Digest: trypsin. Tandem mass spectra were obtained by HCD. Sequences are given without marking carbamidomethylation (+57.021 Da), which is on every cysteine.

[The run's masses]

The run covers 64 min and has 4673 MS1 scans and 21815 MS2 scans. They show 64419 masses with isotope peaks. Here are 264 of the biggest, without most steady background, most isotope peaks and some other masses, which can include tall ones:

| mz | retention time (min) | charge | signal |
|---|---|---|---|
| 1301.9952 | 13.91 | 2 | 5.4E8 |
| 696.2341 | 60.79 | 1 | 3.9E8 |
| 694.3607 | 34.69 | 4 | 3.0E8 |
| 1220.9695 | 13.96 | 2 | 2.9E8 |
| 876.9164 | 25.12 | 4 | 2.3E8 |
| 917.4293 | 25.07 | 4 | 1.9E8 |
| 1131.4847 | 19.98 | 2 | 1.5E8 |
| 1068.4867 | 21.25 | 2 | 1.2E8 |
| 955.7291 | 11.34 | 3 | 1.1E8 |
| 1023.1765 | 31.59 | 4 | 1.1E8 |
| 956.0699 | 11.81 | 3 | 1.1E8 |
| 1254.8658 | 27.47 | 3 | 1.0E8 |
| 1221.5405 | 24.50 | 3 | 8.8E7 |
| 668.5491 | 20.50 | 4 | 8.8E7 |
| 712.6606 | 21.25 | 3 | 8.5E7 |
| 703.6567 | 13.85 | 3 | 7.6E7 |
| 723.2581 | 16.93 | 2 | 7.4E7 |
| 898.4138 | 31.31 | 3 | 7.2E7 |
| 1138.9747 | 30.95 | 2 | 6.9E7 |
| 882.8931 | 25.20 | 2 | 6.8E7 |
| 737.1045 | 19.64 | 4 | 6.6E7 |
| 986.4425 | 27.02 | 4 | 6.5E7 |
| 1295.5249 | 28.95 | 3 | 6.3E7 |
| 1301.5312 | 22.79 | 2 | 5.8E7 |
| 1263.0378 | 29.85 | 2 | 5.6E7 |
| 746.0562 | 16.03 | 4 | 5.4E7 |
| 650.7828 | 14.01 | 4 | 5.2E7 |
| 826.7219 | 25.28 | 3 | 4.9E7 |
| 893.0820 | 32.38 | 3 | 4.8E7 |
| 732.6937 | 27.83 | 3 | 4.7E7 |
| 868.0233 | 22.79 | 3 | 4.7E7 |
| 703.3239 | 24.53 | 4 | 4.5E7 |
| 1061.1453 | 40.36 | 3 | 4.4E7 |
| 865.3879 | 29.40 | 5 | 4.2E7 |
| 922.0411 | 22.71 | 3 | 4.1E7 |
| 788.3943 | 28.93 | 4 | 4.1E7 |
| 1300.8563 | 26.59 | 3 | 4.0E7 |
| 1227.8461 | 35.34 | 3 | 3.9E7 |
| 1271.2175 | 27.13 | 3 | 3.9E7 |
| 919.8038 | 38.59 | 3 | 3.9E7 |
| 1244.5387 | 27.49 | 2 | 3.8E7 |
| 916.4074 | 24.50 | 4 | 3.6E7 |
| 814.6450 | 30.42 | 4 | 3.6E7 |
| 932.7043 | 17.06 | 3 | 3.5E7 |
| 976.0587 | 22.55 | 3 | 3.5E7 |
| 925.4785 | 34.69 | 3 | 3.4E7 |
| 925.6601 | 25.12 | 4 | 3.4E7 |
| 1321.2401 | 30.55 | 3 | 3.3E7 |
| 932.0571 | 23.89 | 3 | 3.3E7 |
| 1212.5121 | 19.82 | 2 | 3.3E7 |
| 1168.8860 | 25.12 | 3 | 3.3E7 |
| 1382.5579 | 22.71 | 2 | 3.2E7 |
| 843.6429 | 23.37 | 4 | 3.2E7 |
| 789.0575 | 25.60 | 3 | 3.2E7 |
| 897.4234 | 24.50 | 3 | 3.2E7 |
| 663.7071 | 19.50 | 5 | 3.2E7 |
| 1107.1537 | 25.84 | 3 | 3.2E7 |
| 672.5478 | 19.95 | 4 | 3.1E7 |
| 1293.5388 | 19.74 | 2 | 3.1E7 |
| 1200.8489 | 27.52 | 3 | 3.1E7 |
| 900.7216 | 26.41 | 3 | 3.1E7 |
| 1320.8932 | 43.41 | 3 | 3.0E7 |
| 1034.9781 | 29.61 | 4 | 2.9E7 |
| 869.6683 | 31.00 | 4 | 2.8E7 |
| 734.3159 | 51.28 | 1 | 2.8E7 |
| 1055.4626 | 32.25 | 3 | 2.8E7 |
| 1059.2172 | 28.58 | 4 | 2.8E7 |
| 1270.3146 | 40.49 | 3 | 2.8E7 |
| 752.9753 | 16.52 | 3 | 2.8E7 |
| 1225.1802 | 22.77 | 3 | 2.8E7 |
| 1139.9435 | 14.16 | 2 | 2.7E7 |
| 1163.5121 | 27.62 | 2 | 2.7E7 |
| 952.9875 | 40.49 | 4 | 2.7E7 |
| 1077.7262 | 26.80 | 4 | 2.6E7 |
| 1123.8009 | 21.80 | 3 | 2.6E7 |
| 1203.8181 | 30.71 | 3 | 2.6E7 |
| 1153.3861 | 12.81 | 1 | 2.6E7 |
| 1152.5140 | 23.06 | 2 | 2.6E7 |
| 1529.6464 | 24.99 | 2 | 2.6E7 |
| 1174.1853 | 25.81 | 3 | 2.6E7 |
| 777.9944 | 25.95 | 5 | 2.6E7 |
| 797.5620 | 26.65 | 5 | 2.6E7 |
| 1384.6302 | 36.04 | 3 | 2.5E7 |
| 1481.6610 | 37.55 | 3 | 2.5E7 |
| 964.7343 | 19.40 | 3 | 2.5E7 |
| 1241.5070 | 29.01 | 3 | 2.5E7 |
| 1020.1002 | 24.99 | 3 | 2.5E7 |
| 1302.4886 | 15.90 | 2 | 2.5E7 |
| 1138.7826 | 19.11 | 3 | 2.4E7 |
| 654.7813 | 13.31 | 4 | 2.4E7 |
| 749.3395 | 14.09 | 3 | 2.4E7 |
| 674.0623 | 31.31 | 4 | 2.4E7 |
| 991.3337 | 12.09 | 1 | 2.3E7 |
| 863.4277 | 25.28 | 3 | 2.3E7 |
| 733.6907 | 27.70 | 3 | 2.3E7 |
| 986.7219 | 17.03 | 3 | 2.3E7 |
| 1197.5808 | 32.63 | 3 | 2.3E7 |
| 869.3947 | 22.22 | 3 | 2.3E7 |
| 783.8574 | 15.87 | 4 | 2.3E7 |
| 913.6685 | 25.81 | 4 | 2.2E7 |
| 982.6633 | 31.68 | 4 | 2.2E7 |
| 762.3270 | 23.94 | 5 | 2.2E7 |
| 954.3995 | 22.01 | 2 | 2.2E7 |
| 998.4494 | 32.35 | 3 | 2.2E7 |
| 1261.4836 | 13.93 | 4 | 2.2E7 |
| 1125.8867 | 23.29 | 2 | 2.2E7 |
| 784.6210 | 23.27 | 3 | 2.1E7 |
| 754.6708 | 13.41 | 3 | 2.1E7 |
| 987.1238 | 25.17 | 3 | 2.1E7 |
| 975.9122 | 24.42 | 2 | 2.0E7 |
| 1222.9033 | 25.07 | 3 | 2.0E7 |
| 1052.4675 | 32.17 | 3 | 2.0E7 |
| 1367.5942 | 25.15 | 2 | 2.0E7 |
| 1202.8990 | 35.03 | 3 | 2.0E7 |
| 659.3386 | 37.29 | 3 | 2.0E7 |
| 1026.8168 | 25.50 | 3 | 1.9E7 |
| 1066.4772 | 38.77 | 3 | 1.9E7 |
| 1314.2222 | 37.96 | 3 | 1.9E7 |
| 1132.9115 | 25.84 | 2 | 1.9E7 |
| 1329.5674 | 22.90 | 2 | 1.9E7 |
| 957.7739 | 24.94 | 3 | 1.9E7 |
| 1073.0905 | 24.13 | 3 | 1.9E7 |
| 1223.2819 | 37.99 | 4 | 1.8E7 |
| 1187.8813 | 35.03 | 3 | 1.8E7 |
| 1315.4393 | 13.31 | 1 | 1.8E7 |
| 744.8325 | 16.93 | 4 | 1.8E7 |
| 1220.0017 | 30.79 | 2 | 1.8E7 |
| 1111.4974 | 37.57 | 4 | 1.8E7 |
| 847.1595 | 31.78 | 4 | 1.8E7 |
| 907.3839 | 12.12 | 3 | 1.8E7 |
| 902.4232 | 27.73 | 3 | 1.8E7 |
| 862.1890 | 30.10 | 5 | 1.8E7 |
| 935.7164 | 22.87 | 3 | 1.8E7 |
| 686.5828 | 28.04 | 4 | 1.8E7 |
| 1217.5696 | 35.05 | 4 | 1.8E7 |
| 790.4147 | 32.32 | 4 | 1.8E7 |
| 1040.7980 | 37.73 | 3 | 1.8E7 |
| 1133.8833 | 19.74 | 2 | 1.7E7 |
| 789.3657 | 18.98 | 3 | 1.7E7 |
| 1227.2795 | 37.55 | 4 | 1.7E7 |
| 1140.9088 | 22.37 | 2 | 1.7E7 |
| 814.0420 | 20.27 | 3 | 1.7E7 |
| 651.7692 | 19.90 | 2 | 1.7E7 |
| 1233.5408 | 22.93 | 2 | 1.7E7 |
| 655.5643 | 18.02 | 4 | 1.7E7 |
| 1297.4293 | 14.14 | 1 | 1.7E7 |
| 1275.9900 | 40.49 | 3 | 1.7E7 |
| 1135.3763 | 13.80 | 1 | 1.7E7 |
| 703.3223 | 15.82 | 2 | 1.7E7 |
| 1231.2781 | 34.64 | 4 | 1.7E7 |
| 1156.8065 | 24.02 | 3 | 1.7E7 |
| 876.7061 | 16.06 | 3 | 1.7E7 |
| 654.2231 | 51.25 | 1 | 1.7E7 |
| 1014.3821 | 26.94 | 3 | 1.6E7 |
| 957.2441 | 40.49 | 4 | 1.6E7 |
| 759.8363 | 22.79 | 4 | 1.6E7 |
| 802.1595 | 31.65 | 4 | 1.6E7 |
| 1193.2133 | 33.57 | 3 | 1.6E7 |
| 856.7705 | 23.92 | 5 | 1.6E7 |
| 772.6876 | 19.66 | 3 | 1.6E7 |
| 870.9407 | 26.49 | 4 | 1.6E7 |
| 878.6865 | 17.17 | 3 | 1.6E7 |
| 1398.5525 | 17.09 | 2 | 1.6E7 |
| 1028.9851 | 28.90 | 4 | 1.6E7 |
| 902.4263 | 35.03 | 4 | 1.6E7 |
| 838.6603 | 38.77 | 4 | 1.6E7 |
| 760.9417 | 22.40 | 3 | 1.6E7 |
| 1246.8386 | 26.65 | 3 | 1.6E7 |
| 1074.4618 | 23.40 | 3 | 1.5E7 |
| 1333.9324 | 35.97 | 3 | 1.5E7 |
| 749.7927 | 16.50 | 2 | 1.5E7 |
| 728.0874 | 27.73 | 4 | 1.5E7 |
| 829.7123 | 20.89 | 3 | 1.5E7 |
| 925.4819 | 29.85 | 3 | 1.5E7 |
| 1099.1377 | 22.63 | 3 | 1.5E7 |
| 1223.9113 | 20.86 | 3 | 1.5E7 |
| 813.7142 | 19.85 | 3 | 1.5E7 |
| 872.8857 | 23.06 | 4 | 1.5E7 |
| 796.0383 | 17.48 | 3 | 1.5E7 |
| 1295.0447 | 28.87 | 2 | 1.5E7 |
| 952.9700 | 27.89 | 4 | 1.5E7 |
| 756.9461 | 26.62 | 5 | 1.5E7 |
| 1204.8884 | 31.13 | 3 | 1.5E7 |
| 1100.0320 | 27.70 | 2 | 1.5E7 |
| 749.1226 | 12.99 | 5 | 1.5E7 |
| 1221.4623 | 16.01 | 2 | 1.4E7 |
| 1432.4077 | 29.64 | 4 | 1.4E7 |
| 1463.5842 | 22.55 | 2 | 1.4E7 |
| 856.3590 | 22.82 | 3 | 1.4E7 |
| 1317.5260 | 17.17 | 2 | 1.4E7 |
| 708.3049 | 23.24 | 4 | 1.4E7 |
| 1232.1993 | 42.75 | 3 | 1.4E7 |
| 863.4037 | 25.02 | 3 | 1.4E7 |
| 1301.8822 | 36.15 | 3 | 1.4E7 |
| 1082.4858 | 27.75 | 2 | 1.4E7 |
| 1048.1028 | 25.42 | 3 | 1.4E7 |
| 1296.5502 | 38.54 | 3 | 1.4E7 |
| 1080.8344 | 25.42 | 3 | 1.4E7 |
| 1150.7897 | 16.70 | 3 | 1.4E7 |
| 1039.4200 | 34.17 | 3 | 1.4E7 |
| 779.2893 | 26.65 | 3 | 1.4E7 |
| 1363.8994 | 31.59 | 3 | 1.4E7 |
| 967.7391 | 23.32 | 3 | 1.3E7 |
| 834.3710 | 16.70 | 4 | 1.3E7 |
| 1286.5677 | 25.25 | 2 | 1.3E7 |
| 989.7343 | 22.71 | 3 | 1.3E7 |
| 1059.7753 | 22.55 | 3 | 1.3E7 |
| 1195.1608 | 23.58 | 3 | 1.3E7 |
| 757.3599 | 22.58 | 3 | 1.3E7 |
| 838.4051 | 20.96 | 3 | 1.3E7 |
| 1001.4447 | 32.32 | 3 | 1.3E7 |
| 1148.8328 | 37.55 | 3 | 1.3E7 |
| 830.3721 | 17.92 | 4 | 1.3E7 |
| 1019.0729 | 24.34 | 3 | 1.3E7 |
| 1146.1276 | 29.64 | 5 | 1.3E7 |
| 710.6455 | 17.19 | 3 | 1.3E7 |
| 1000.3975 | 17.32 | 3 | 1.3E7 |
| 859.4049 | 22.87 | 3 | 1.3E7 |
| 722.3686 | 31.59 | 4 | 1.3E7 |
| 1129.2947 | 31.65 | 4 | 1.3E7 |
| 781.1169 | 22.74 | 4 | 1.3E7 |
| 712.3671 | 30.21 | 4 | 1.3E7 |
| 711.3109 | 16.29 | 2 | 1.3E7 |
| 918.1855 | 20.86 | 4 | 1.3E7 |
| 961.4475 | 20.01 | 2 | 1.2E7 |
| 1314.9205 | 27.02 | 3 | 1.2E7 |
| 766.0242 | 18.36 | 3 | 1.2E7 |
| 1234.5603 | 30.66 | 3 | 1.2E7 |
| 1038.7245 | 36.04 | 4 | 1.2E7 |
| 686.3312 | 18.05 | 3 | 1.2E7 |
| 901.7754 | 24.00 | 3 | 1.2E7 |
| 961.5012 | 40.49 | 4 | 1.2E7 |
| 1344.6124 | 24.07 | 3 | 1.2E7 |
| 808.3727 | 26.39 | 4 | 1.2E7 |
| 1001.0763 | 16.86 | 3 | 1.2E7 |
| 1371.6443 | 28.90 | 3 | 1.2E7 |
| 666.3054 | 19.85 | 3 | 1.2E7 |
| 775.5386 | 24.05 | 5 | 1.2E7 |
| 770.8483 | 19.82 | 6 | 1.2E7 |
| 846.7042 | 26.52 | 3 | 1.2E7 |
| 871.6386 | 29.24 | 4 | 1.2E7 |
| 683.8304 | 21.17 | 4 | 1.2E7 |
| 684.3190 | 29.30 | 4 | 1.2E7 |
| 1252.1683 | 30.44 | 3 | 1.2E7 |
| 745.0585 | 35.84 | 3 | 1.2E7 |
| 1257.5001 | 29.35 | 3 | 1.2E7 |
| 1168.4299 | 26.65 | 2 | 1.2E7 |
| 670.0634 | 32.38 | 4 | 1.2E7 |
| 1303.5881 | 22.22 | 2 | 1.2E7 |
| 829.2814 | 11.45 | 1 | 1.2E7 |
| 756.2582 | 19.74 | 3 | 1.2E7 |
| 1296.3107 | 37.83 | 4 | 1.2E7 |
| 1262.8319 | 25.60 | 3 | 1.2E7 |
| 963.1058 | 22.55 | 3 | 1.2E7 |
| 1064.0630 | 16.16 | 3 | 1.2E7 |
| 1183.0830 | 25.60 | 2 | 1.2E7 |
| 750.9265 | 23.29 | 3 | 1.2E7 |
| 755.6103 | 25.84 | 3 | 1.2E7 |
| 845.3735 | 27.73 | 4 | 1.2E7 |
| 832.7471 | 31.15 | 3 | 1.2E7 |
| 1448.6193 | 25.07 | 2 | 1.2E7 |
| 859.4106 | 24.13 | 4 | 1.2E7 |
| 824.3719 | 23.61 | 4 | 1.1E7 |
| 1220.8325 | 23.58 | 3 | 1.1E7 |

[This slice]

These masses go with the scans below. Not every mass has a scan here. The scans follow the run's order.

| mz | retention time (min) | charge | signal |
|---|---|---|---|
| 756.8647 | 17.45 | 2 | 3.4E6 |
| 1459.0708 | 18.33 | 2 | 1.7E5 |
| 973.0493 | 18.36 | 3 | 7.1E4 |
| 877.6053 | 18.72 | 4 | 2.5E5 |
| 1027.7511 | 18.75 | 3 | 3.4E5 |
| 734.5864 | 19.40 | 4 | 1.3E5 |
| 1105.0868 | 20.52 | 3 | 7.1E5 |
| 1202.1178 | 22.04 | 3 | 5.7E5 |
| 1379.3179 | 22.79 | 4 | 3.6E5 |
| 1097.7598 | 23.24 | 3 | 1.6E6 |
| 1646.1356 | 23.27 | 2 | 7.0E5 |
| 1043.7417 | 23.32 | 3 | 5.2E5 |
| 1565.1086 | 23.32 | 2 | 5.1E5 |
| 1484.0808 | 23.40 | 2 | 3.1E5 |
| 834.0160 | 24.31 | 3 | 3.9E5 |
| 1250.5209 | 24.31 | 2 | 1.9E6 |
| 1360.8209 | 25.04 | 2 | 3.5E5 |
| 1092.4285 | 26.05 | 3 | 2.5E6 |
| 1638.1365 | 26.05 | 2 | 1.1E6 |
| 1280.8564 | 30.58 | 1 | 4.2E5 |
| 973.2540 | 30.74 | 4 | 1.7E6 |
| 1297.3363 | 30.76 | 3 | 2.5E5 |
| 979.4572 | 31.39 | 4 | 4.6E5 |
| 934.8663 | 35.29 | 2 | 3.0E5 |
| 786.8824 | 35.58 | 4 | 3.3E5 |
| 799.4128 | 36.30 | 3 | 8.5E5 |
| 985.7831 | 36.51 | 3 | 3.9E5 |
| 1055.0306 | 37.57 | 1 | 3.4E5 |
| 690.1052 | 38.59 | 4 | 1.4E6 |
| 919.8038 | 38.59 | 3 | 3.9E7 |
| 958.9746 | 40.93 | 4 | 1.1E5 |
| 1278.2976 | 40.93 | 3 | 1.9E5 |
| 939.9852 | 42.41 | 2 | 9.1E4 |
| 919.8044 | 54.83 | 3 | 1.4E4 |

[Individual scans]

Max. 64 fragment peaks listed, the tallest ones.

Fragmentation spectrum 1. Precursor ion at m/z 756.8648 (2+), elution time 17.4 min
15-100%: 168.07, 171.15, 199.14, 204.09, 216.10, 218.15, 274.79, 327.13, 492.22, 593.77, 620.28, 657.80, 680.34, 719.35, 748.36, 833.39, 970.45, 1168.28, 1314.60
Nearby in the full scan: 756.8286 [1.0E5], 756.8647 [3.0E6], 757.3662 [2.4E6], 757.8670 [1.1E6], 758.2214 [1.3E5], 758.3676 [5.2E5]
Assigned peaks: 218.15 y2 +AK, 492.22 y5 +GGC, 620.28 y7 +GA, 719.35 y8 +V, 833.39 y9 +N, 970.45 y10 +H, 1314.60 y13 +ENT, 657.80 y13²⁺, 199.14 b2 +VV, 680.34 b6, 171.15 a2, 748.36 precursor-NH3²⁺, 216.10 int(NT)
Match: VVENTHNVGAGGCAK, 99%

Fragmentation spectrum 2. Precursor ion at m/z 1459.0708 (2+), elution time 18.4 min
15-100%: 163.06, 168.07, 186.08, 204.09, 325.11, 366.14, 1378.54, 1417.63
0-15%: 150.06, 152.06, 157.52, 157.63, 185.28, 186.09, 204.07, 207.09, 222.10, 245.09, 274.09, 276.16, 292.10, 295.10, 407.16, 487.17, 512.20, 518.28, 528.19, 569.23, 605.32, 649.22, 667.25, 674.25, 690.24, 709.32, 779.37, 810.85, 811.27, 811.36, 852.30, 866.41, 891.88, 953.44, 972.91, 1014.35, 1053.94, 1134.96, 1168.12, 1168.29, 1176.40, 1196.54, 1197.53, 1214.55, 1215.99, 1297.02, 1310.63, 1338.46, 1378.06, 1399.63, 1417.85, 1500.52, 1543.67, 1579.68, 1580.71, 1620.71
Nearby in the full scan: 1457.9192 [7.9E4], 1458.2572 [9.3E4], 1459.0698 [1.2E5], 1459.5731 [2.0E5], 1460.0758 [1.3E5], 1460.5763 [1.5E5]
Assigned peaks: 276.16 y2 +EK, 518.28 y4 +LE, 605.32 y5 +S, 779.37 y7 +SS, 866.41 y8 +S, 953.44 y9 +S, 245.09 b2-NH3, 168.07 oxonium HexNAc-2H2O, 186.08 oxonium HexNAc-H2O, 204.09 oxonium HexNAc, 366.14 oxonium HexHexNAc, 528.19 oxonium Hex2HexNAc, 709.32 Y1²⁺, 810.85 Y2²⁺, 891.88 Y3²⁺, 972.91 Y4²⁺, 1053.94 Y5²⁺, 1214.55 Y0, 1417.63 Y1, 1620.71 Y2, 811.36 Y2²⁺ 13C
Match: FNSSSSSLEEK carrying about 1703 Da of N-glycan of unsettled composition, 90%

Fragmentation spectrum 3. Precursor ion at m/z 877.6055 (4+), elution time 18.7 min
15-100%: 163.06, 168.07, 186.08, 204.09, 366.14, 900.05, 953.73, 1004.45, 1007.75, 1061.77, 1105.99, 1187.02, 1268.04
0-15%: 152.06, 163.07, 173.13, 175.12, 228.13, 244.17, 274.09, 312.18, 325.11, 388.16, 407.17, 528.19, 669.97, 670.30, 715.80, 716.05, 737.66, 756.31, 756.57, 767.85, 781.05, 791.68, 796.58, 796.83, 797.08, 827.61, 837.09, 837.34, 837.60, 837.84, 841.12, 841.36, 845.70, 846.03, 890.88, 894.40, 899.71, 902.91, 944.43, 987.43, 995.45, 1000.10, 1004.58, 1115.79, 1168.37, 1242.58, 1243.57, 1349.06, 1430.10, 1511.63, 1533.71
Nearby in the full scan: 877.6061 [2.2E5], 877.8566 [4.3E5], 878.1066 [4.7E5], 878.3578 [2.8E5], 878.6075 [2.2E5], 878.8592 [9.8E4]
Assigned peaks: 175.12 y1 +R, 312.18 y2 +H, 228.13 b2 +VQ, 388.16 b3 +C, 168.07 oxonium HexNAc-2H2O, 186.08 oxonium HexNAc-H2O, 204.09 oxonium HexNAc, 366.14 oxonium HexHexNAc, 528.19 oxonium Hex2HexNAc, 669.97 Y1³⁺, 737.66 Y2³⁺, 791.68 Y3³⁺, 845.70 Y4³⁺, 899.71 Y5³⁺, 902.91 Y0²⁺, 1004.45 Y1²⁺, 1105.99 Y2²⁺, 1187.02 Y3²⁺, 1268.04 Y4²⁺, 1349.06 Y5²⁺, 670.30 Y1³⁺ 13C, 846.03 Y4³⁺ 13C, 900.05 Y5³⁺ 13C
Match: VQCSPGHFYN[Glycan:HexNAc2Hex8]TTTHR, 90%

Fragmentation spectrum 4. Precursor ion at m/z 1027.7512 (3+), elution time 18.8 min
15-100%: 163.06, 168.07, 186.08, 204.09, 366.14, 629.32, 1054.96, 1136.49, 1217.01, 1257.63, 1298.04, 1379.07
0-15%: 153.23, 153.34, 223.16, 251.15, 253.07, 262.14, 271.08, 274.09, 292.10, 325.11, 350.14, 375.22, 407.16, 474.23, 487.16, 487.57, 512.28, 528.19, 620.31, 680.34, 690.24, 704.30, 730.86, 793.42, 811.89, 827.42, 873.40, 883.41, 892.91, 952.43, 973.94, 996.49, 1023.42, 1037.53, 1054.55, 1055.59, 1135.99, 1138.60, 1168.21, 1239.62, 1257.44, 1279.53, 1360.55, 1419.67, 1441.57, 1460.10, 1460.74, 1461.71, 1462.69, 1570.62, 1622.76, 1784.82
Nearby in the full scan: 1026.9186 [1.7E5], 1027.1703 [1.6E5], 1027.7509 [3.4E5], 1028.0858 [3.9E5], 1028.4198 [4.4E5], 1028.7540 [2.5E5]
Assigned peaks: 262.14 y2 +DK, 375.22 y3 +L, 512.28 y4 +H, 680.34 b6, 793.42 b7 +L, 168.07 oxonium HexNAc-2H2O, 186.08 oxonium HexNAc-H2O, 204.09 oxonium HexNAc, 366.14 oxonium HexHexNAc, 487.57 Y2³⁺, 528.19 oxonium Hex2HexNAc, 629.32 Y1²⁺, 730.86 Y2²⁺, 811.89 Y3²⁺, 892.91 Y4²⁺, 973.94 Y5²⁺, 1054.55 Y0, 1257.63 Y1, 1622.76 Y3, 1784.82 Y4, 223.16 int(HL-CO), 251.15 int(HL)
Match: IVNESHLDK carrying about 2027 Da of N-glycan of unsettled composition, 90%

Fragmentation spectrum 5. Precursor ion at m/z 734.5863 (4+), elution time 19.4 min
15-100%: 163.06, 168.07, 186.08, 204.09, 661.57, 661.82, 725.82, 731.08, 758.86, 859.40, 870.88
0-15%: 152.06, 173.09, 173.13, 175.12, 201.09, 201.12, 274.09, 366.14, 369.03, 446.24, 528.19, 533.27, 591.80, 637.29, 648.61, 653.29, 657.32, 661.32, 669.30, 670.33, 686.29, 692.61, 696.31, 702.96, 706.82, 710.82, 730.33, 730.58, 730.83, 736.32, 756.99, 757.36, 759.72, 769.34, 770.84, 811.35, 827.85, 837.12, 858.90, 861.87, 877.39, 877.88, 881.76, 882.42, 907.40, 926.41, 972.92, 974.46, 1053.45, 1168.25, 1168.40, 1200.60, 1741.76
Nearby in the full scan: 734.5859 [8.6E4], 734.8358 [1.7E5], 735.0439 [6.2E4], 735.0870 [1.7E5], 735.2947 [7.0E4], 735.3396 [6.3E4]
Assigned peaks: 175.12 y1 +R, 446.24 y4 +PSS, 533.27 y5 +S, 670.33 y6 +H, 757.36 y7 +S, 1200.60 y11, 974.46 y18²⁺, 201.12 b2 +LS, 591.80 y11-H2O²⁺, 173.13 a2, 730.33 precursor-NH3⁴⁺, 730.58 precursor-NH3⁴⁺ 13C, 730.83 precursor-NH3⁴⁺ 13C2, 731.08 precursor-NH3⁴⁺ 13C3
Match: LSQNSM[Oxidation]HSSPASSNYQQTTISHSPSSR, 90%

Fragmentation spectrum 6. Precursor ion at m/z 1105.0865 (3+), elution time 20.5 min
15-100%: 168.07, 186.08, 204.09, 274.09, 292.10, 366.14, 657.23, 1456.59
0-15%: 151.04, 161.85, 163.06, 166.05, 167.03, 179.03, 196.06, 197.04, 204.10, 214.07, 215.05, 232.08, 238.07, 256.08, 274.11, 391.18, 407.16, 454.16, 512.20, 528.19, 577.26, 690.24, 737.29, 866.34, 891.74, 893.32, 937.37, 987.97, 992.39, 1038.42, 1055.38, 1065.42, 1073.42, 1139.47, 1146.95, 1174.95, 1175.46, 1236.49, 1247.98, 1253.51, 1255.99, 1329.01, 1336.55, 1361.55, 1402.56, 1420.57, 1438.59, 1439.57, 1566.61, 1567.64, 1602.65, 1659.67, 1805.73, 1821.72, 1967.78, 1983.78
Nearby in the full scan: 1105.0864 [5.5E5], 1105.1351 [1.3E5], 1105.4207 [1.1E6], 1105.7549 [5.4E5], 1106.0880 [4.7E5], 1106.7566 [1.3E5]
Assigned peaks: 391.18 y3 +DEK, 577.26 y4 +W, 737.29 y5 +C, 866.34 y6 +E, 937.37 y7 +A, 1038.42 y8 +T, 1139.47 y9 +T, 168.07 oxonium HexNAc-2H2O, 186.08 oxonium HexNAc-H2O, 204.09 oxonium HexNAc, 274.09 oxonium NeuAc-H2O, 292.10 oxonium NeuAc, 366.14 oxonium HexHexNAc, 512.20 oxonium HexHexNAcFuc, 528.19 oxonium Hex2HexNAc, 657.23 oxonium HexHexNAcNeuAc, 992.39 Y4²⁺, 1073.42 Y5²⁺, 1253.51 Y0, 1456.59 Y1, 1602.65 Y1+Fuc, 1659.67 Y2, 1805.73 Y2+Fuc, 1821.72 Y3, 1983.78 Y4
Match: N[Glycan:HexNAc4Hex5Fuc1NeuAc1]TTAECWDEK, 90%

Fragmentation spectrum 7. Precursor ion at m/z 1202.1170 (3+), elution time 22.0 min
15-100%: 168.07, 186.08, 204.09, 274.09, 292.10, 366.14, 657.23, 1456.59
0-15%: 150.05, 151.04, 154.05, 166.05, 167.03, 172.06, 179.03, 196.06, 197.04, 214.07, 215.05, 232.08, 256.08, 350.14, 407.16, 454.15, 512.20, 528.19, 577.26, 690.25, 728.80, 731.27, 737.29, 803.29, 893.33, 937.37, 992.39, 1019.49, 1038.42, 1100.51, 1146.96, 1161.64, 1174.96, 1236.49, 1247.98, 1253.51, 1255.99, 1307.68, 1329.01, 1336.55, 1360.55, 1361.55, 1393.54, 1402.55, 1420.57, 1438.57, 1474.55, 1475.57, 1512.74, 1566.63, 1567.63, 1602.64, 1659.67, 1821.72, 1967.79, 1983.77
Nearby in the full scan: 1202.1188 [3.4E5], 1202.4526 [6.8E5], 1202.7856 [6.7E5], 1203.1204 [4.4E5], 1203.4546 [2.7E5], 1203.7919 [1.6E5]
Assigned peaks: 577.26 y4, 737.29 y5 +C, 937.37 y7 +AE, 1038.42 y8 +T, 168.07 oxonium HexNAc-2H2O, 186.08 oxonium HexNAc-H2O, 204.09 oxonium HexNAc, 274.09 oxonium NeuAc-H2O, 292.10 oxonium NeuAc, 366.14 oxonium HexHexNAc, 512.20 oxonium HexHexNAcFuc, 528.19 oxonium Hex2HexNAc, 657.23 oxonium HexHexNAcNeuAc, 728.80 Y1²⁺, 992.39 Y4²⁺, 1253.51 Y0, 1456.59 Y1, 1602.64 Y1+Fuc, 1659.67 Y2, 1821.72 Y3, 1983.77 Y4
Match: N[Glycan:HexNAc4Hex5Fuc1NeuAc2]TTAECWDEK, 90%

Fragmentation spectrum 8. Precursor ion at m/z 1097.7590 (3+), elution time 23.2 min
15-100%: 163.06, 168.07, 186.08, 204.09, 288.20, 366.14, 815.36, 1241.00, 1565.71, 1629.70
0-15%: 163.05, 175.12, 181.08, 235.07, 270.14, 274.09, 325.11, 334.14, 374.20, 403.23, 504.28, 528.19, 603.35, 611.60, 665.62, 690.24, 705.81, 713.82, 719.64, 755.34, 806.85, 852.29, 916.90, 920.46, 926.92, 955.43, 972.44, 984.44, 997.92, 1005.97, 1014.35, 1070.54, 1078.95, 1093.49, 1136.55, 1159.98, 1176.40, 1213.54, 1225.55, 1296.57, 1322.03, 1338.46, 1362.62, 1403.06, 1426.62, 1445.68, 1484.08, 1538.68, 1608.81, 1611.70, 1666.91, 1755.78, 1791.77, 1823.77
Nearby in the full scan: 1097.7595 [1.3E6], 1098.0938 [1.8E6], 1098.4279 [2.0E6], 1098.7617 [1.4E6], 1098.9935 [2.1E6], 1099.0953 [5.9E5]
Assigned peaks: 175.12 y1 +R, 288.20 y2 +L, 403.23 y3 +D, 504.28 y4 +T, 603.35 y5 +V, 1093.49 y9, 235.07 b2 +M[Oxidation]S, 334.14 b3 +V, 270.14 b3-CH4SO, 168.07 oxonium HexNAc-2H2O, 186.08 oxonium HexNAc-H2O, 204.09 oxonium HexNAc, 366.14 oxonium HexHexNAc, 528.19 oxonium Hex2HexNAc, 611.60 Y2³⁺, 665.62 Y3³⁺, 713.82 Y0²⁺, 719.64 Y4³⁺, 815.36 Y1²⁺, 916.90 Y2²⁺, 997.92 Y3²⁺, 1078.95 Y4²⁺, 1159.98 Y5²⁺, 1426.62 Y0, 1629.70 Y1
Match: M[Oxidation]SVCTDNVTDLR, glycosylated (about 1865 Da of glycan, composition uncertain), 90%

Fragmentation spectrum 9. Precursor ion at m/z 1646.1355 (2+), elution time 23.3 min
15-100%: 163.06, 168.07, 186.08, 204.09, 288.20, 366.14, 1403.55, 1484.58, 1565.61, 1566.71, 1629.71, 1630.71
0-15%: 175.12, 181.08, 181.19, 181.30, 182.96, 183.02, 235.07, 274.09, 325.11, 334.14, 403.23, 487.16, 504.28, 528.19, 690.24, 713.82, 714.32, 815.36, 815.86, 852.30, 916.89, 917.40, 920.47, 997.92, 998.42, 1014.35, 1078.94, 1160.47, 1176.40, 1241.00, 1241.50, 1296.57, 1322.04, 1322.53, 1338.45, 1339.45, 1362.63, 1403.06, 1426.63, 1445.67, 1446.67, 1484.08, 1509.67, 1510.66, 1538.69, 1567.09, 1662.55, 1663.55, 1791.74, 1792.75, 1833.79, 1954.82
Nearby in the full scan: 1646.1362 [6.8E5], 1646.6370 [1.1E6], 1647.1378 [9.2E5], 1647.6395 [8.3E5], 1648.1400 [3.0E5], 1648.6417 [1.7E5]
Assigned peaks: 175.12 y1 +R, 288.20 y2 +L, 403.23 y3 +D, 504.28 y4 +T, 235.07 b2 +M[Oxidation]S, 334.14 b3 +V, 168.07 oxonium HexNAc-2H2O, 186.08 oxonium HexNAc-H2O, 204.09 oxonium HexNAc, 366.14 oxonium HexHexNAc, 528.19 oxonium Hex2HexNAc, 713.82 Y0²⁺, 815.36 Y1²⁺, 916.89 Y2²⁺, 997.92 Y3²⁺, 1078.94 Y4²⁺, 1426.63 Y0, 1629.71 Y1, 714.32 Y0²⁺ 13C, 815.86 Y1²⁺ 13C, 917.40 Y2²⁺ 13C, 998.42 Y3²⁺ 13C, 1630.71 Y1 13C
Match: M[Oxidation]SVCTDNVTDLR with an N-glycan of about 1865 Da, composition not settled, 90%

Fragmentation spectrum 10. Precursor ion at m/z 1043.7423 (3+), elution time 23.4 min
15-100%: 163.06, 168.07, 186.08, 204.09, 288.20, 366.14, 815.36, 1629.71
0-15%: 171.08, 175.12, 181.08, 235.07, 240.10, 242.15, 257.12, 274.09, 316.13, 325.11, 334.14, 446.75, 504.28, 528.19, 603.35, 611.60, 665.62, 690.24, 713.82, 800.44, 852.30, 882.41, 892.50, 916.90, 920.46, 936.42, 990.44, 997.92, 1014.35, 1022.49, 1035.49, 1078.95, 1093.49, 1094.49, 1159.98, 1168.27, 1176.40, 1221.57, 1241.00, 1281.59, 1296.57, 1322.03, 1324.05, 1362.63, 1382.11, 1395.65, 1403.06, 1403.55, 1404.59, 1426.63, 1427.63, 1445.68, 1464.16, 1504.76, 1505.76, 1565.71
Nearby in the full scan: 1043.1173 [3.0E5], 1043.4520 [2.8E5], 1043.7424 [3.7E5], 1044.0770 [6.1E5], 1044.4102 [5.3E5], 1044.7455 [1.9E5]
Assigned peaks: 175.12 y1 +R, 288.20 y2 +L, 504.28 y4 +TD, 603.35 y5 +V, 1093.49 y9, 235.07 b2 +M[Oxidation]S, 334.14 b3 +V, 171.08 b2-CH4SO, 316.13 b3-H2O, 168.07 oxonium HexNAc-2H2O, 186.08 oxonium HexNAc-H2O, 204.09 oxonium HexNAc, 366.14 oxonium HexHexNAc, 528.19 oxonium Hex2HexNAc, 611.60 Y2³⁺, 665.62 Y3³⁺, 713.82 Y0²⁺, 815.36 Y1²⁺, 916.90 Y2²⁺, 997.92 Y3²⁺, 1078.95 Y4²⁺, 1159.98 Y5²⁺, 1426.63 Y0, 1629.71 Y1, 1094.49 y9 13C, 1427.63 Y0 13C
Match: M[Oxidation]SVCTDNVTDLR carrying about 1703 Da of N-glycan of unsettled composition, 90%

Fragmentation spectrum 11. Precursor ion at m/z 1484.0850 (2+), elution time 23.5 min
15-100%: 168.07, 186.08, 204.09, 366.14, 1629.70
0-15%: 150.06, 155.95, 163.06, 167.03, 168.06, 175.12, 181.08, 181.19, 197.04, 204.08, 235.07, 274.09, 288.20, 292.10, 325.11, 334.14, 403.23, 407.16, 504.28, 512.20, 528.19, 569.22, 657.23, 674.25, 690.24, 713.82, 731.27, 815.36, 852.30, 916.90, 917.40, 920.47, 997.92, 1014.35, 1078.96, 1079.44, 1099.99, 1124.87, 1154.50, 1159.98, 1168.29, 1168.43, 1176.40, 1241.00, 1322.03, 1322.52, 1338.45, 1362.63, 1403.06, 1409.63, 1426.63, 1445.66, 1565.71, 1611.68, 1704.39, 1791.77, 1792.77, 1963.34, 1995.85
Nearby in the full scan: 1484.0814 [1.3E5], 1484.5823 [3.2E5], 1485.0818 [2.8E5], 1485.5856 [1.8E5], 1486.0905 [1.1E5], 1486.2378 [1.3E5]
Assigned peaks: 175.12 y1 +R, 288.20 y2 +L, 403.23 y3 +D, 504.28 y4 +T, 235.07 b2 +M[Oxidation]S, 334.14 b3 +V, 168.07 oxonium HexNAc-2H2O, 186.08 oxonium HexNAc-H2O, 204.09 oxonium HexNAc, 366.14 oxonium HexHexNAc, 528.19 oxonium Hex2HexNAc, 713.82 Y0²⁺, 815.36 Y1²⁺, 916.90 Y2²⁺, 997.92 Y3²⁺, 1078.96 Y4²⁺, 1159.98 Y5²⁺, 1426.63 Y0, 1629.70 Y1, 917.40 Y2²⁺ 13C
Match: M[Oxidation]SVCTDNVTDLR with an N-glycan of about 1541 Da, composition not settled, 90%

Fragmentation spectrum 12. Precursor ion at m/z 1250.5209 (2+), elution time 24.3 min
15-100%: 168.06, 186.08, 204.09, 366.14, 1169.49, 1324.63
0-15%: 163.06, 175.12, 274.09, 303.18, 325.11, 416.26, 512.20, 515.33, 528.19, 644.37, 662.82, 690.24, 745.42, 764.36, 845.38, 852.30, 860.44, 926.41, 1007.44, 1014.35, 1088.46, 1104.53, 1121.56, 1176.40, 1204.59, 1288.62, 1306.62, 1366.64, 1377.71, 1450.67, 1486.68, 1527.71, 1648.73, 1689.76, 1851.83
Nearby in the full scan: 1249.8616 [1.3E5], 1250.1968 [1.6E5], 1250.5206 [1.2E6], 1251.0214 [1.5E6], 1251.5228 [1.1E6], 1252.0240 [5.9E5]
Assigned peaks: 175.12 y1 +R, 303.18 y2 +Q, 416.26 y3 +L, 515.33 y4 +V, 644.37 y5 +E, 745.42 y6 +T, 860.44 y7 +D, 168.06 oxonium HexNAc-2H2O, 186.08 oxonium HexNAc-H2O, 204.09 oxonium HexNAc, 366.14 oxonium HexHexNAc, 528.19 oxonium Hex2HexNAc, 662.82 Y1²⁺, 764.36 Y2²⁺, 845.38 Y3²⁺, 926.41 Y4²⁺, 1007.44 Y5²⁺, 1121.56 Y0, 1324.63 Y1, 1527.71 Y2, 1689.76 Y3, 1851.83 Y4
Match: FNDTEVLQR, glycosylated (about 1378 Da of glycan, composition uncertain), 90%

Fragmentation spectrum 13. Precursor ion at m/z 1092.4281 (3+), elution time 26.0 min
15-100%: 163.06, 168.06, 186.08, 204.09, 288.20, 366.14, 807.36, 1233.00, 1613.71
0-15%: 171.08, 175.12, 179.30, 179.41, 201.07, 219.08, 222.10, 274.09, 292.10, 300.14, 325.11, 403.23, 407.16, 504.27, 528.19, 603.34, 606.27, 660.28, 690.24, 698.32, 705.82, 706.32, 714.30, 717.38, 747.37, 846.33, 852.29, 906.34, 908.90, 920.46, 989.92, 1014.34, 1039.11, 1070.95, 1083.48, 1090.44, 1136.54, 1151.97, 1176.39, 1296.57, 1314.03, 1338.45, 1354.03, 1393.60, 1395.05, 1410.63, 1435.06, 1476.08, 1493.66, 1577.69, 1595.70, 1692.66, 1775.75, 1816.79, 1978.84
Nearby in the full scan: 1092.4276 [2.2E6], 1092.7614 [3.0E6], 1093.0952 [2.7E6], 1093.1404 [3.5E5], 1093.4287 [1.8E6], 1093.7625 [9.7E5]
Assigned peaks: 175.12 y1 +R, 288.20 y2 +L, 403.23 y3 +D, 504.27 y4 +T, 603.34 y5 +V, 717.38 y6 +N, 219.08 b2 +MS, 201.07 b2-H2O, 300.14 b3-H2O, 168.06 oxonium HexNAc-2H2O, 186.08 oxonium HexNAc-H2O, 204.09 oxonium HexNAc, 366.14 oxonium HexHexNAc, 528.19 oxonium Hex2HexNAc, 606.27 Y2³⁺, 660.28 Y3³⁺, 705.82 Y0²⁺, 714.30 Y4³⁺, 807.36 Y1²⁺, 908.90 Y2²⁺, 989.92 Y3²⁺, 1070.95 Y4²⁺, 1151.97 Y5²⁺, 1410.63 Y0, 1613.71 Y1, 1816.79 Y2, 1978.84 Y3, 706.32 Y0²⁺ 13C
Match: MSVCTDNVTDLR plus an N-glycan near 1865 Da; its composition is open, 90%

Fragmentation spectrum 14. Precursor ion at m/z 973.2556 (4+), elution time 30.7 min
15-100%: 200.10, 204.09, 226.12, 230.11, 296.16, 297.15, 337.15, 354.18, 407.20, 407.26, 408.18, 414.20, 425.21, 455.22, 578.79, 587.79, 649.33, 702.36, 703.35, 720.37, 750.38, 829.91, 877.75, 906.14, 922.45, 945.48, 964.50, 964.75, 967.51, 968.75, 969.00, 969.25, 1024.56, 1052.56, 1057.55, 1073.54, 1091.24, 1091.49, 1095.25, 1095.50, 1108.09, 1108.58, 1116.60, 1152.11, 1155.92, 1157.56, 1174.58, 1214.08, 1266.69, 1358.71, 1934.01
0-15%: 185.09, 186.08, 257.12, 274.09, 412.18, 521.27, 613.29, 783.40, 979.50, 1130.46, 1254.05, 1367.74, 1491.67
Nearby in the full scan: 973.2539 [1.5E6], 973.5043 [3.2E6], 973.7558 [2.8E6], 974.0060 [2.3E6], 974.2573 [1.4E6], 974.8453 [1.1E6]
Assigned peaks: 407.26 y3 +FLK, 1266.69 y10, 1367.74 y11 +T, 1934.01 y17, 967.51 y17²⁺, 1052.56 y19²⁺ +GL, 1116.60 y20²⁺ +Q, 1152.11 y21²⁺ +A, 1358.71 y25²⁺, 906.14 y25³⁺, 1057.55 y29³⁺, 1155.92 y32³⁺ +PPT, 226.12 b2 +QP, 354.18 b3 +Q, 425.21 b4 +A, 720.37 b7 +PPT, 945.48 b9 +PQ, 1073.54 b10 +Q, 1174.58 b11 +T, 1024.56 y8-NH3, 1108.09 y20-NH3²⁺, 337.15 b3-NH3, 407.20 b4-H2O, 408.18 b4-NH3, 702.36 b7-H2O, 1157.56 b11-NH3, 968.75 precursor-H2O⁴⁺, 969.00 precursor-NH3⁴⁺, 185.09 int(PS), 200.10 int(QA), 230.11 int(QT), 257.12 int(QQ), 296.16 int(PPT), 297.15 int(PQA), 414.20 int(QTPS), 455.22 int(TPQQ), 521.27 int(PPTPQ), 613.29 int(PSTQAQ), 649.33 int(PPTPQQ), 969.25 precursor-NH3⁴⁺ 13C, 1108.58 y20-NH3²⁺ 13C
Match: QPQAPPTPQQTPSTQAQGLPAQAQATPQHQQQLFLK, 85%

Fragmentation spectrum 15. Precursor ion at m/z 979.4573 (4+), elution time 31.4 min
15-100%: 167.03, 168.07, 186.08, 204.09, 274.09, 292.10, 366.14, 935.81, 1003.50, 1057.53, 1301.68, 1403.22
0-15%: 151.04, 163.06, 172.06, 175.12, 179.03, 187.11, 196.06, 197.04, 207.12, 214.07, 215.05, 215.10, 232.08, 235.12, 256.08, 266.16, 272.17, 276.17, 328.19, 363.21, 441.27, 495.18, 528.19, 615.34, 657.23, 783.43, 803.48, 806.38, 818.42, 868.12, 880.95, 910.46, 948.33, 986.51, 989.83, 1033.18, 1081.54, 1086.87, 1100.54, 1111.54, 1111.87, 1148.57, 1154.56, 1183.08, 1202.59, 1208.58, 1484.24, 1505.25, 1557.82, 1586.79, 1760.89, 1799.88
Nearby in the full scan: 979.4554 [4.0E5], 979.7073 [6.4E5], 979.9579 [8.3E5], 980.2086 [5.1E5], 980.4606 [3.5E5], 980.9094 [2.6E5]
Assigned peaks: -
Match: unassigned

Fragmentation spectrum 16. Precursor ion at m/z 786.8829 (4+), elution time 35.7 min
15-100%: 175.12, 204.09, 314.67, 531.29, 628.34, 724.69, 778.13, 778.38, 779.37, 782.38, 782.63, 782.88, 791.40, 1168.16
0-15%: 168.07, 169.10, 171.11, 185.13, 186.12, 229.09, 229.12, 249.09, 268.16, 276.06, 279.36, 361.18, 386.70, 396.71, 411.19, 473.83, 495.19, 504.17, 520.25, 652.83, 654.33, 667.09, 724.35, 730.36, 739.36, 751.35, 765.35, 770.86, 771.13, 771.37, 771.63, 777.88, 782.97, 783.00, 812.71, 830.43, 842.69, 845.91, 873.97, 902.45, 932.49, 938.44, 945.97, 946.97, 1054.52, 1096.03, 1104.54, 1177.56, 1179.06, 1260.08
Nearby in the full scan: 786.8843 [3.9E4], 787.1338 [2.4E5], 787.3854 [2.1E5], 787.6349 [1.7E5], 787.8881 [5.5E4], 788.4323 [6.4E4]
Assigned peaks: 175.12 y1 +R, 361.18 y3 +AD, 531.29 y5 +GI, 628.34 y6 +P, 314.67 y6²⁺, 791.40 y7 +Y, 938.44 y8 +M[Oxidation], 520.25 y9²⁺ +T, 276.06 b2 +CD, 504.17 b4 +ID, 739.36 b12²⁺, 845.91 b14²⁺ +NV, 902.45 b15²⁺ +L, 945.97 b16²⁺ +S, 1177.56 b21²⁺, 730.36 b12-H2O²⁺, 782.38 precursor-H2O⁴⁺, 782.63 precursor-NH3⁴⁺, 171.11 int(GI), 185.13 int(IA), 229.09 int(NN), 229.12 int(DI), 249.09 int(TM[Oxidation]), 268.16 int(PGI), 782.88 precursor-NH3⁴⁺ 13C
Match: CDIDIRKDLYANNVLSGGTTM[Oxidation]YPGIADR, 90%

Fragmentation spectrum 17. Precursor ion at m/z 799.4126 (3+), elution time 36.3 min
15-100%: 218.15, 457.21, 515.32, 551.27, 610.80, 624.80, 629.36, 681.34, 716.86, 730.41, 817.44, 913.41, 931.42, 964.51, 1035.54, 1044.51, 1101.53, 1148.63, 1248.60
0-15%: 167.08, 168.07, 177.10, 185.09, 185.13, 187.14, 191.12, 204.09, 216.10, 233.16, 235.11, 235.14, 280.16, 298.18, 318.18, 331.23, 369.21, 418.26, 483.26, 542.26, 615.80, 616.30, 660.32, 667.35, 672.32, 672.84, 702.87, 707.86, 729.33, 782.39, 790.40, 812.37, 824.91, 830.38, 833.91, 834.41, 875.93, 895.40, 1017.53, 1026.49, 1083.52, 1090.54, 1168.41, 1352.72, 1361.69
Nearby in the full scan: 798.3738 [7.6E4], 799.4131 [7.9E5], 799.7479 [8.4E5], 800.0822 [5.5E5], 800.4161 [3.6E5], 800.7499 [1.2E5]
Assigned peaks: 218.15 y2 +AK, 331.23 y3 +L, 418.26 y4 +S, 515.32 y5 +P, 629.36 y6 +N, 730.41 y7 +T, 817.44 y8 +S, 964.51 y9 +F, 1035.54 y10 +A, 1148.63 y11 +I, 1352.72 y13 +GF, 729.33 b7, 830.38 b8 +T, 931.42 b9 +T, 1044.51 b10 +I, 1101.53 b11 +G, 551.27 b11²⁺, 1248.60 b12 +F, 624.80 b12²⁺, 1361.69 b13 +I, 681.34 b13²⁺, 716.86 b14²⁺ +A, 790.40 b15²⁺ +F, 833.91 b16²⁺ +S, 1017.53 y10-H2O, 812.37 b8-H2O, 913.41 b9-H2O, 1026.49 b10-H2O, 1083.52 b11-H2O, 542.26 b11-H2O²⁺, 615.80 b12-H2O²⁺, 707.86 b14-H2O²⁺, 824.91 b16-H2O²⁺, 235.14 a2, 167.08 int(PS-H2O), 185.09 int(PS), 185.13 int(IA), 216.10 int(SQ), 235.11 int(FS), 280.16 int(PSL-H2O), 298.18 int(PSL), 318.18 int(IGF), 369.21 int(PSLA), 616.30 b12-H2O²⁺ 13C, 834.41 b16²⁺ 13C
Match: YVGHSQGTTIGFIAFSTNPSLAK, 99%

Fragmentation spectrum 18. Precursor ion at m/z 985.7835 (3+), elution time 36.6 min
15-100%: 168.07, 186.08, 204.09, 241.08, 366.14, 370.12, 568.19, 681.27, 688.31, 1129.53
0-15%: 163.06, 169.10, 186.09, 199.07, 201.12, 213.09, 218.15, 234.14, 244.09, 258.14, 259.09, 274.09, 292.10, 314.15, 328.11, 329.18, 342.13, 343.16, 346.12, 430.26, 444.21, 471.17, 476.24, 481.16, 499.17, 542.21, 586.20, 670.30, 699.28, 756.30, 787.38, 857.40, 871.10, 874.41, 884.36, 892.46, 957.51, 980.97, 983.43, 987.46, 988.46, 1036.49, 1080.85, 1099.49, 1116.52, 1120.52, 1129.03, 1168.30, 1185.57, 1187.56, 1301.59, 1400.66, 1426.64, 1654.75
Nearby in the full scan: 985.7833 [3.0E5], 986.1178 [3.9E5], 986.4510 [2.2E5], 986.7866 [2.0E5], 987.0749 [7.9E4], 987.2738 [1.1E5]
Assigned peaks: 218.15 y2 +AK, 476.24 y4 +EE, 688.31 y6 +PD, 787.38 y7 +V, 874.41 y8 +S, 988.46 y9 +N, 1116.52 y10 +Q, 1187.56 y11 +A, 1301.59 y12 +N, 1400.66 y13 +V, 1036.49 y19²⁺, 1129.03 y21²⁺ +GQ, 1185.57 y22²⁺ +L, 241.08 b2 +[Gln->pyro-Glu]-QE, 370.12 b3 +E, 499.17 b4 +E, 586.20 b5 +S, 699.28 b6 +L, 756.30 b7 +G, 884.36 b8 +Q, 983.43 b9 +V, 1426.64 b13, 1654.75 b15 +EV, 201.12 y2-NH3, 329.18 y3-H2O, 670.30 y6-H2O, 1099.49 y10-NH3, 1120.52 y21-NH3²⁺, 481.16 b4-H2O, 568.19 b5-H2O, 681.27 b6-H2O, 213.09 a2, 342.13 a3, 471.17 a4, 186.09 int(GQ), 244.09 int(DQ), 258.14 int(SLG), 259.09 int(EE), 314.15 int(NAQ), 328.11 int(EES-H2O), 343.16 int(DQV), 346.12 int(EES), 444.21 int(QVTD), 542.21 int(PDEEA), 1129.53 y21²⁺ 13C
Match: [Gln->pyro-Glu]-QEEESLGQVTDQVEVNAQNSVPDEEAK, 99%

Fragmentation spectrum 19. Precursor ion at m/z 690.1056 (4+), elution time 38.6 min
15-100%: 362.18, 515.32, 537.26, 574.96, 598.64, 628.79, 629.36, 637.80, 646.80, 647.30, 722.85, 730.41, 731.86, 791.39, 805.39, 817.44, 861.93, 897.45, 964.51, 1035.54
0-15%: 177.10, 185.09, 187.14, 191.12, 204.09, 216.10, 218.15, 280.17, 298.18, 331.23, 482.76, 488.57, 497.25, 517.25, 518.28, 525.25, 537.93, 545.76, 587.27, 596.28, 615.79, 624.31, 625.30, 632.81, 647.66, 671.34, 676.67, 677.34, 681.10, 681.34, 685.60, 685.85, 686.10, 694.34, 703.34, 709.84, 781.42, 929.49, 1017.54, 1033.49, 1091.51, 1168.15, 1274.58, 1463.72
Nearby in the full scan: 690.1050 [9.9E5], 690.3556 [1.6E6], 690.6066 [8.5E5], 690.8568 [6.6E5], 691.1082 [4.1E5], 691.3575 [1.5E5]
Compared with scan 17, this peptide measures about 361.18 Da heavier. The peaks in common include scan 17's y2, y3, y5, y6, y7, y8, y9 and y10. Moved by the same mass, divided by the ion's charge: scan 17's b11²⁺ to 731.86 (b14²⁺ here), b12²⁺ to 805.39 (b15²⁺ here), b13²⁺ to 861.93 (b16²⁺ here), b14²⁺ to 897.45 (b17²⁺ here).
Assigned peaks: 218.15 y2 +AK, 331.23 y3 +L, 515.32 y5 +PS, 629.36 y6 +N, 730.41 y7 +T, 817.44 y8 +S, 964.51 y9 +F, 482.76 y9²⁺, 1035.54 y10 +A, 518.28 y10²⁺, 362.18 b3 +[Gln->pyro-Glu]-QLH, 525.25 b4 +Y, 624.31 b5 +V, 1033.49 b9, 517.25 b9²⁺, 545.76 b10²⁺ +G, 596.28 b11²⁺ +T, 646.80 b12²⁺ +T, 703.34 b13²⁺ +I, 731.86 b14²⁺ +G, 805.39 b15²⁺ +F, 537.26 b15³⁺, 861.93 b16²⁺ +I, 574.96 b16³⁺, 897.45 b17²⁺ +A, 598.64 b17³⁺, 647.66 b18³⁺ +F, 676.67 b19³⁺ +S, 1017.54 y10-H2O, 587.27 b11-H2O²⁺, 1274.58 b12-H2O, 637.80 b12-H2O²⁺, 694.34 b13-H2O²⁺, 722.85 b14-H2O²⁺, 497.25 a4, 685.60 precursor-H2O⁴⁺, 685.85 precursor-NH3⁴⁺, 185.09 int(PS), 216.10 int(SQ), 280.17 int(PSL-H2O), 298.18 int(PSL), 647.30 b12²⁺ 13C, 686.10 precursor-NH3⁴⁺ 13C
Match: [Gln->pyro-Glu]-QLHYVGHSQGTTIGFIAFSTNPSLAK, 99%

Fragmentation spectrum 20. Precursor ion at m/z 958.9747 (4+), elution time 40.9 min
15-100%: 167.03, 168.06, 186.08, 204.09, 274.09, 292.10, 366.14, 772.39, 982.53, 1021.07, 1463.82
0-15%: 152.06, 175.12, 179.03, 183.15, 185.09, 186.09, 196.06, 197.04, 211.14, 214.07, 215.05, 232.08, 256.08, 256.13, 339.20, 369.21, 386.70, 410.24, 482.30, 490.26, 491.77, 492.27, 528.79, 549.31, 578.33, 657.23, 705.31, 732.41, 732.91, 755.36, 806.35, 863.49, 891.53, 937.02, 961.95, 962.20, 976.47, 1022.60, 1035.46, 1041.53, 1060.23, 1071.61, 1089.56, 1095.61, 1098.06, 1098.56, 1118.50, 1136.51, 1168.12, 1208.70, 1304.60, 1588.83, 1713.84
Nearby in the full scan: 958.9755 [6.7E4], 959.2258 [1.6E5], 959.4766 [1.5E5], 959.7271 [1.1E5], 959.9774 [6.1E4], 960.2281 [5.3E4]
Assigned peaks: 175.12 y1 +R, 490.26 y4 +SVE, 772.39 y7 +PGQ, 386.70 y7²⁺, 982.53 y9 +PL, 491.77 y9²⁺, 1095.61 y10 +L, 1208.70 y11 +I, 1463.82 y14 +PSA, 732.41 y14²⁺, 937.02 y18²⁺, 1021.07 y20²⁺ +PA, 1071.61 y21²⁺ +T, 705.31 b6, 806.35 b7 +T, 1035.46 b9 +TQ, 1136.51 b10 +T, 1304.60 b12 +PA, 1713.84 b16, 755.36 y7-NH3, 1118.50 b10-H2O, 168.06 oxonium HexNAc-2H2O, 186.08 oxonium HexNAc-H2O, 204.09 oxonium HexNAc, 274.09 oxonium NeuAc-H2O, 292.10 oxonium NeuAc, 366.14 oxonium HexHexNAc, 657.23 oxonium HexHexNAcNeuAc, 1588.83 Y0²⁺, 183.15 int(PI-CO), 185.09 int(PS), 186.09 int(GQ), 211.14 int(PI), 256.13 int(APS), 339.20 int(PIQ), 369.21 int(PSAI), 410.24 int(APIQ), 482.30 int(PSAIL), 578.33 int(PAPIQA), 732.91 y14²⁺ 13C
Match: IEETTMTTQTPAPIQAPSAILPLPGQSVER with O-linked sugar of composition HexNAc1Hex1NeuAc1 (+656.228 Da); the site is not settled, 90%

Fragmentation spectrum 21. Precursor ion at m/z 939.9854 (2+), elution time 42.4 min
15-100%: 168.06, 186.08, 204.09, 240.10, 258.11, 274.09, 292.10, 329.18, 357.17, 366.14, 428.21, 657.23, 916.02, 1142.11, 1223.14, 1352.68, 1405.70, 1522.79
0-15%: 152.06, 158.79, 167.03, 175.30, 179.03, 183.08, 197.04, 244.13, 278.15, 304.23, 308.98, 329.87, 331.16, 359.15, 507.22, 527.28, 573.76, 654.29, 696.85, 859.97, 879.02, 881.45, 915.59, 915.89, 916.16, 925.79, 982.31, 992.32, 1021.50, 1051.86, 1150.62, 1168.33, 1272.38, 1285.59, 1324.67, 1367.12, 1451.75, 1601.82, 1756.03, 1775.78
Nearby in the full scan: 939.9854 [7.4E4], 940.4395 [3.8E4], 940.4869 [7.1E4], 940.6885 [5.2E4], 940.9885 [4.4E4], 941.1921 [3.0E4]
Assigned peaks: 278.15 y2 +MK, 507.22 y4 +ND, 654.29 y5 +F, 881.45 y7 +KV, 1150.62 y10 +GVI, 1352.68 y12 +SD, 1451.75 y13 +V, 1522.79 y14 +A, 258.11 b3 +[Acetyl]-ASG, 357.17 b4 +V, 428.21 b5 +A, 527.28 b6 +V, 1601.82 b16, 183.08 b2-H2O, 240.10 b3-H2O, 329.18 a4, 244.13 int(SGV), 359.15 int(VSDG)
Match: [Acetyl]-ASGVAVSDGVIKVFNDMK, 99%

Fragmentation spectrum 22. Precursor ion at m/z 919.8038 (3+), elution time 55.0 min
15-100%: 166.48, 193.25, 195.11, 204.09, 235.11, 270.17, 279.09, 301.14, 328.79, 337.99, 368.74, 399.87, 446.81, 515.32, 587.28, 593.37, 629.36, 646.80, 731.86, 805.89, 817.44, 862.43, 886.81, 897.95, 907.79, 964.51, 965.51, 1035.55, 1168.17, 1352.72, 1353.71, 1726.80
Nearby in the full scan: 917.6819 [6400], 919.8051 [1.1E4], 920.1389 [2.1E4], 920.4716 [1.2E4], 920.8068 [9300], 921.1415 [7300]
The same neutral mass as scan 19, in a different charge state, but 16 min later. Shared peaks include that scan's b12²⁺, b14²⁺, y5, y6, y8, y9 and y10.
Assigned peaks: 515.32 y5, 629.36 y6 +N, 817.44 y8 +ST, 964.51 y9 +F, 1035.55 y10 +A, 1352.72 y13 +GFI, 646.80 b12²⁺, 731.86 b14²⁺ +IG, 587.28 b11-H2O²⁺, 1353.71 y13 13C
Match: [Gln->pyro-Glu]-QLHYVGHSQGTTIGFIAFSTNPSLAK, 90%

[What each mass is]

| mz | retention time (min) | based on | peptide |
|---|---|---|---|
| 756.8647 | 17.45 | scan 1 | VVENTHNVGAGGCAK |
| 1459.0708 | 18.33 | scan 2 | FNSSSSSLEEK carrying about 1703 Da of N-glycan of unsettled composition |
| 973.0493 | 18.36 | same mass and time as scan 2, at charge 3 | FNSSSSSLEEK plus an N-glycan near 1703 Da; its composition is open |
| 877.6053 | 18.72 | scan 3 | VQCSPGHFYN[Glycan:HexNAc2Hex8]TTTHR |
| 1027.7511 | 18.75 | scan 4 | IVNESHLDK, glycosylated (about 2027 Da of glycan, composition uncertain) |
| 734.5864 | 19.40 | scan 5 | LSQNSM[Oxidation]HSSPASSNYQQTTISHSPSSR |
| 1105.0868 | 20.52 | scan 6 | N[Glycan:HexNAc4Hex5Fuc1NeuAc1]TTAECWDEK |
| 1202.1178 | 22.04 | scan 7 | N[Glycan:HexNAc4Hex5Fuc1NeuAc2]TTAECWDEK |
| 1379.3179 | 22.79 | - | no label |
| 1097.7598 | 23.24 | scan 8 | M[Oxidation]SVCTDNVTDLR carrying about 1865 Da of N-glycan of unsettled composition |
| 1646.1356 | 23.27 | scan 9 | M[Oxidation]SVCTDNVTDLR with an N-glycan of about 1865 Da, composition not settled |
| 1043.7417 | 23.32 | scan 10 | M[Oxidation]SVCTDNVTDLR with an N-glycan of about 1703 Da, composition not settled |
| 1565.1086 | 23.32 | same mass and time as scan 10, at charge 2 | M[Oxidation]SVCTDNVTDLR with an N-glycan of about 1703 Da, composition not settled |
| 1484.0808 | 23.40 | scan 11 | M[Oxidation]SVCTDNVTDLR with an N-glycan of about 1541 Da, composition not settled |
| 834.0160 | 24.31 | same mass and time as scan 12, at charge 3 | FNDTEVLQR with an N-glycan of about 1378 Da, composition not settled |
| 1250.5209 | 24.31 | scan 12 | FNDTEVLQR plus an N-glycan near 1378 Da; its composition is open |
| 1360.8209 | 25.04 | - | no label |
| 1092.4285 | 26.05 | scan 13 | MSVCTDNVTDLR plus an N-glycan near 1865 Da; its composition is open |
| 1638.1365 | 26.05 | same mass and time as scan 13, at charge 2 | MSVCTDNVTDLR with an N-glycan of about 1865 Da, composition not settled |
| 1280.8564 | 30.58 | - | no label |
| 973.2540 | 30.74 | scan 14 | QPQAPPTPQQTPSTQAQGLPAQAQATPQHQQQLFLK |
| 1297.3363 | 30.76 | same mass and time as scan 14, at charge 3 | QPQAPPTPQQTPSTQAQGLPAQAQATPQHQQQLFLK |
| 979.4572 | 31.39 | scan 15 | no label |
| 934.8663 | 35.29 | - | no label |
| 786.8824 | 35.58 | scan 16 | CDIDIRKDLYANNVLSGGTTM[Oxidation]YPGIADR |
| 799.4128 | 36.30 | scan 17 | YVGHSQGTTIGFIAFSTNPSLAK |
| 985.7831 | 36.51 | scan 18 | [Gln->pyro-Glu]-QEEESLGQVTDQVEVNAQNSVPDEEAK |
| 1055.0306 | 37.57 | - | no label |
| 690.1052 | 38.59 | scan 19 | [Gln->pyro-Glu]-QLHYVGHSQGTTIGFIAFSTNPSLAK |
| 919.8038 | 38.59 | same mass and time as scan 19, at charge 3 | [Gln->pyro-Glu]-QLHYVGHSQGTTIGFIAFSTNPSLAK |
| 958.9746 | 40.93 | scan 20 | IEETTMTTQTPAPIQAPSAILPLPGQSVER with O-linked sugar of composition HexNAc1Hex1NeuAc1 (+656.228 Da) (unlocalised) |
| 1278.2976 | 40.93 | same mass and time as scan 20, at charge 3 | IEETTMTTQTPAPIQAPSAILPLPGQSVER with O-linked sugar of composition HexNAc1Hex1NeuAc1 (+656.228 Da); the site is not settled |
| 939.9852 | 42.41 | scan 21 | [Acetyl]-ASGVAVSDGVIKVFNDMK |
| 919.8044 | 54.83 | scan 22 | [Gln->pyro-Glu]-QLHYVGHSQGTTIGFIAFSTNPSLAK |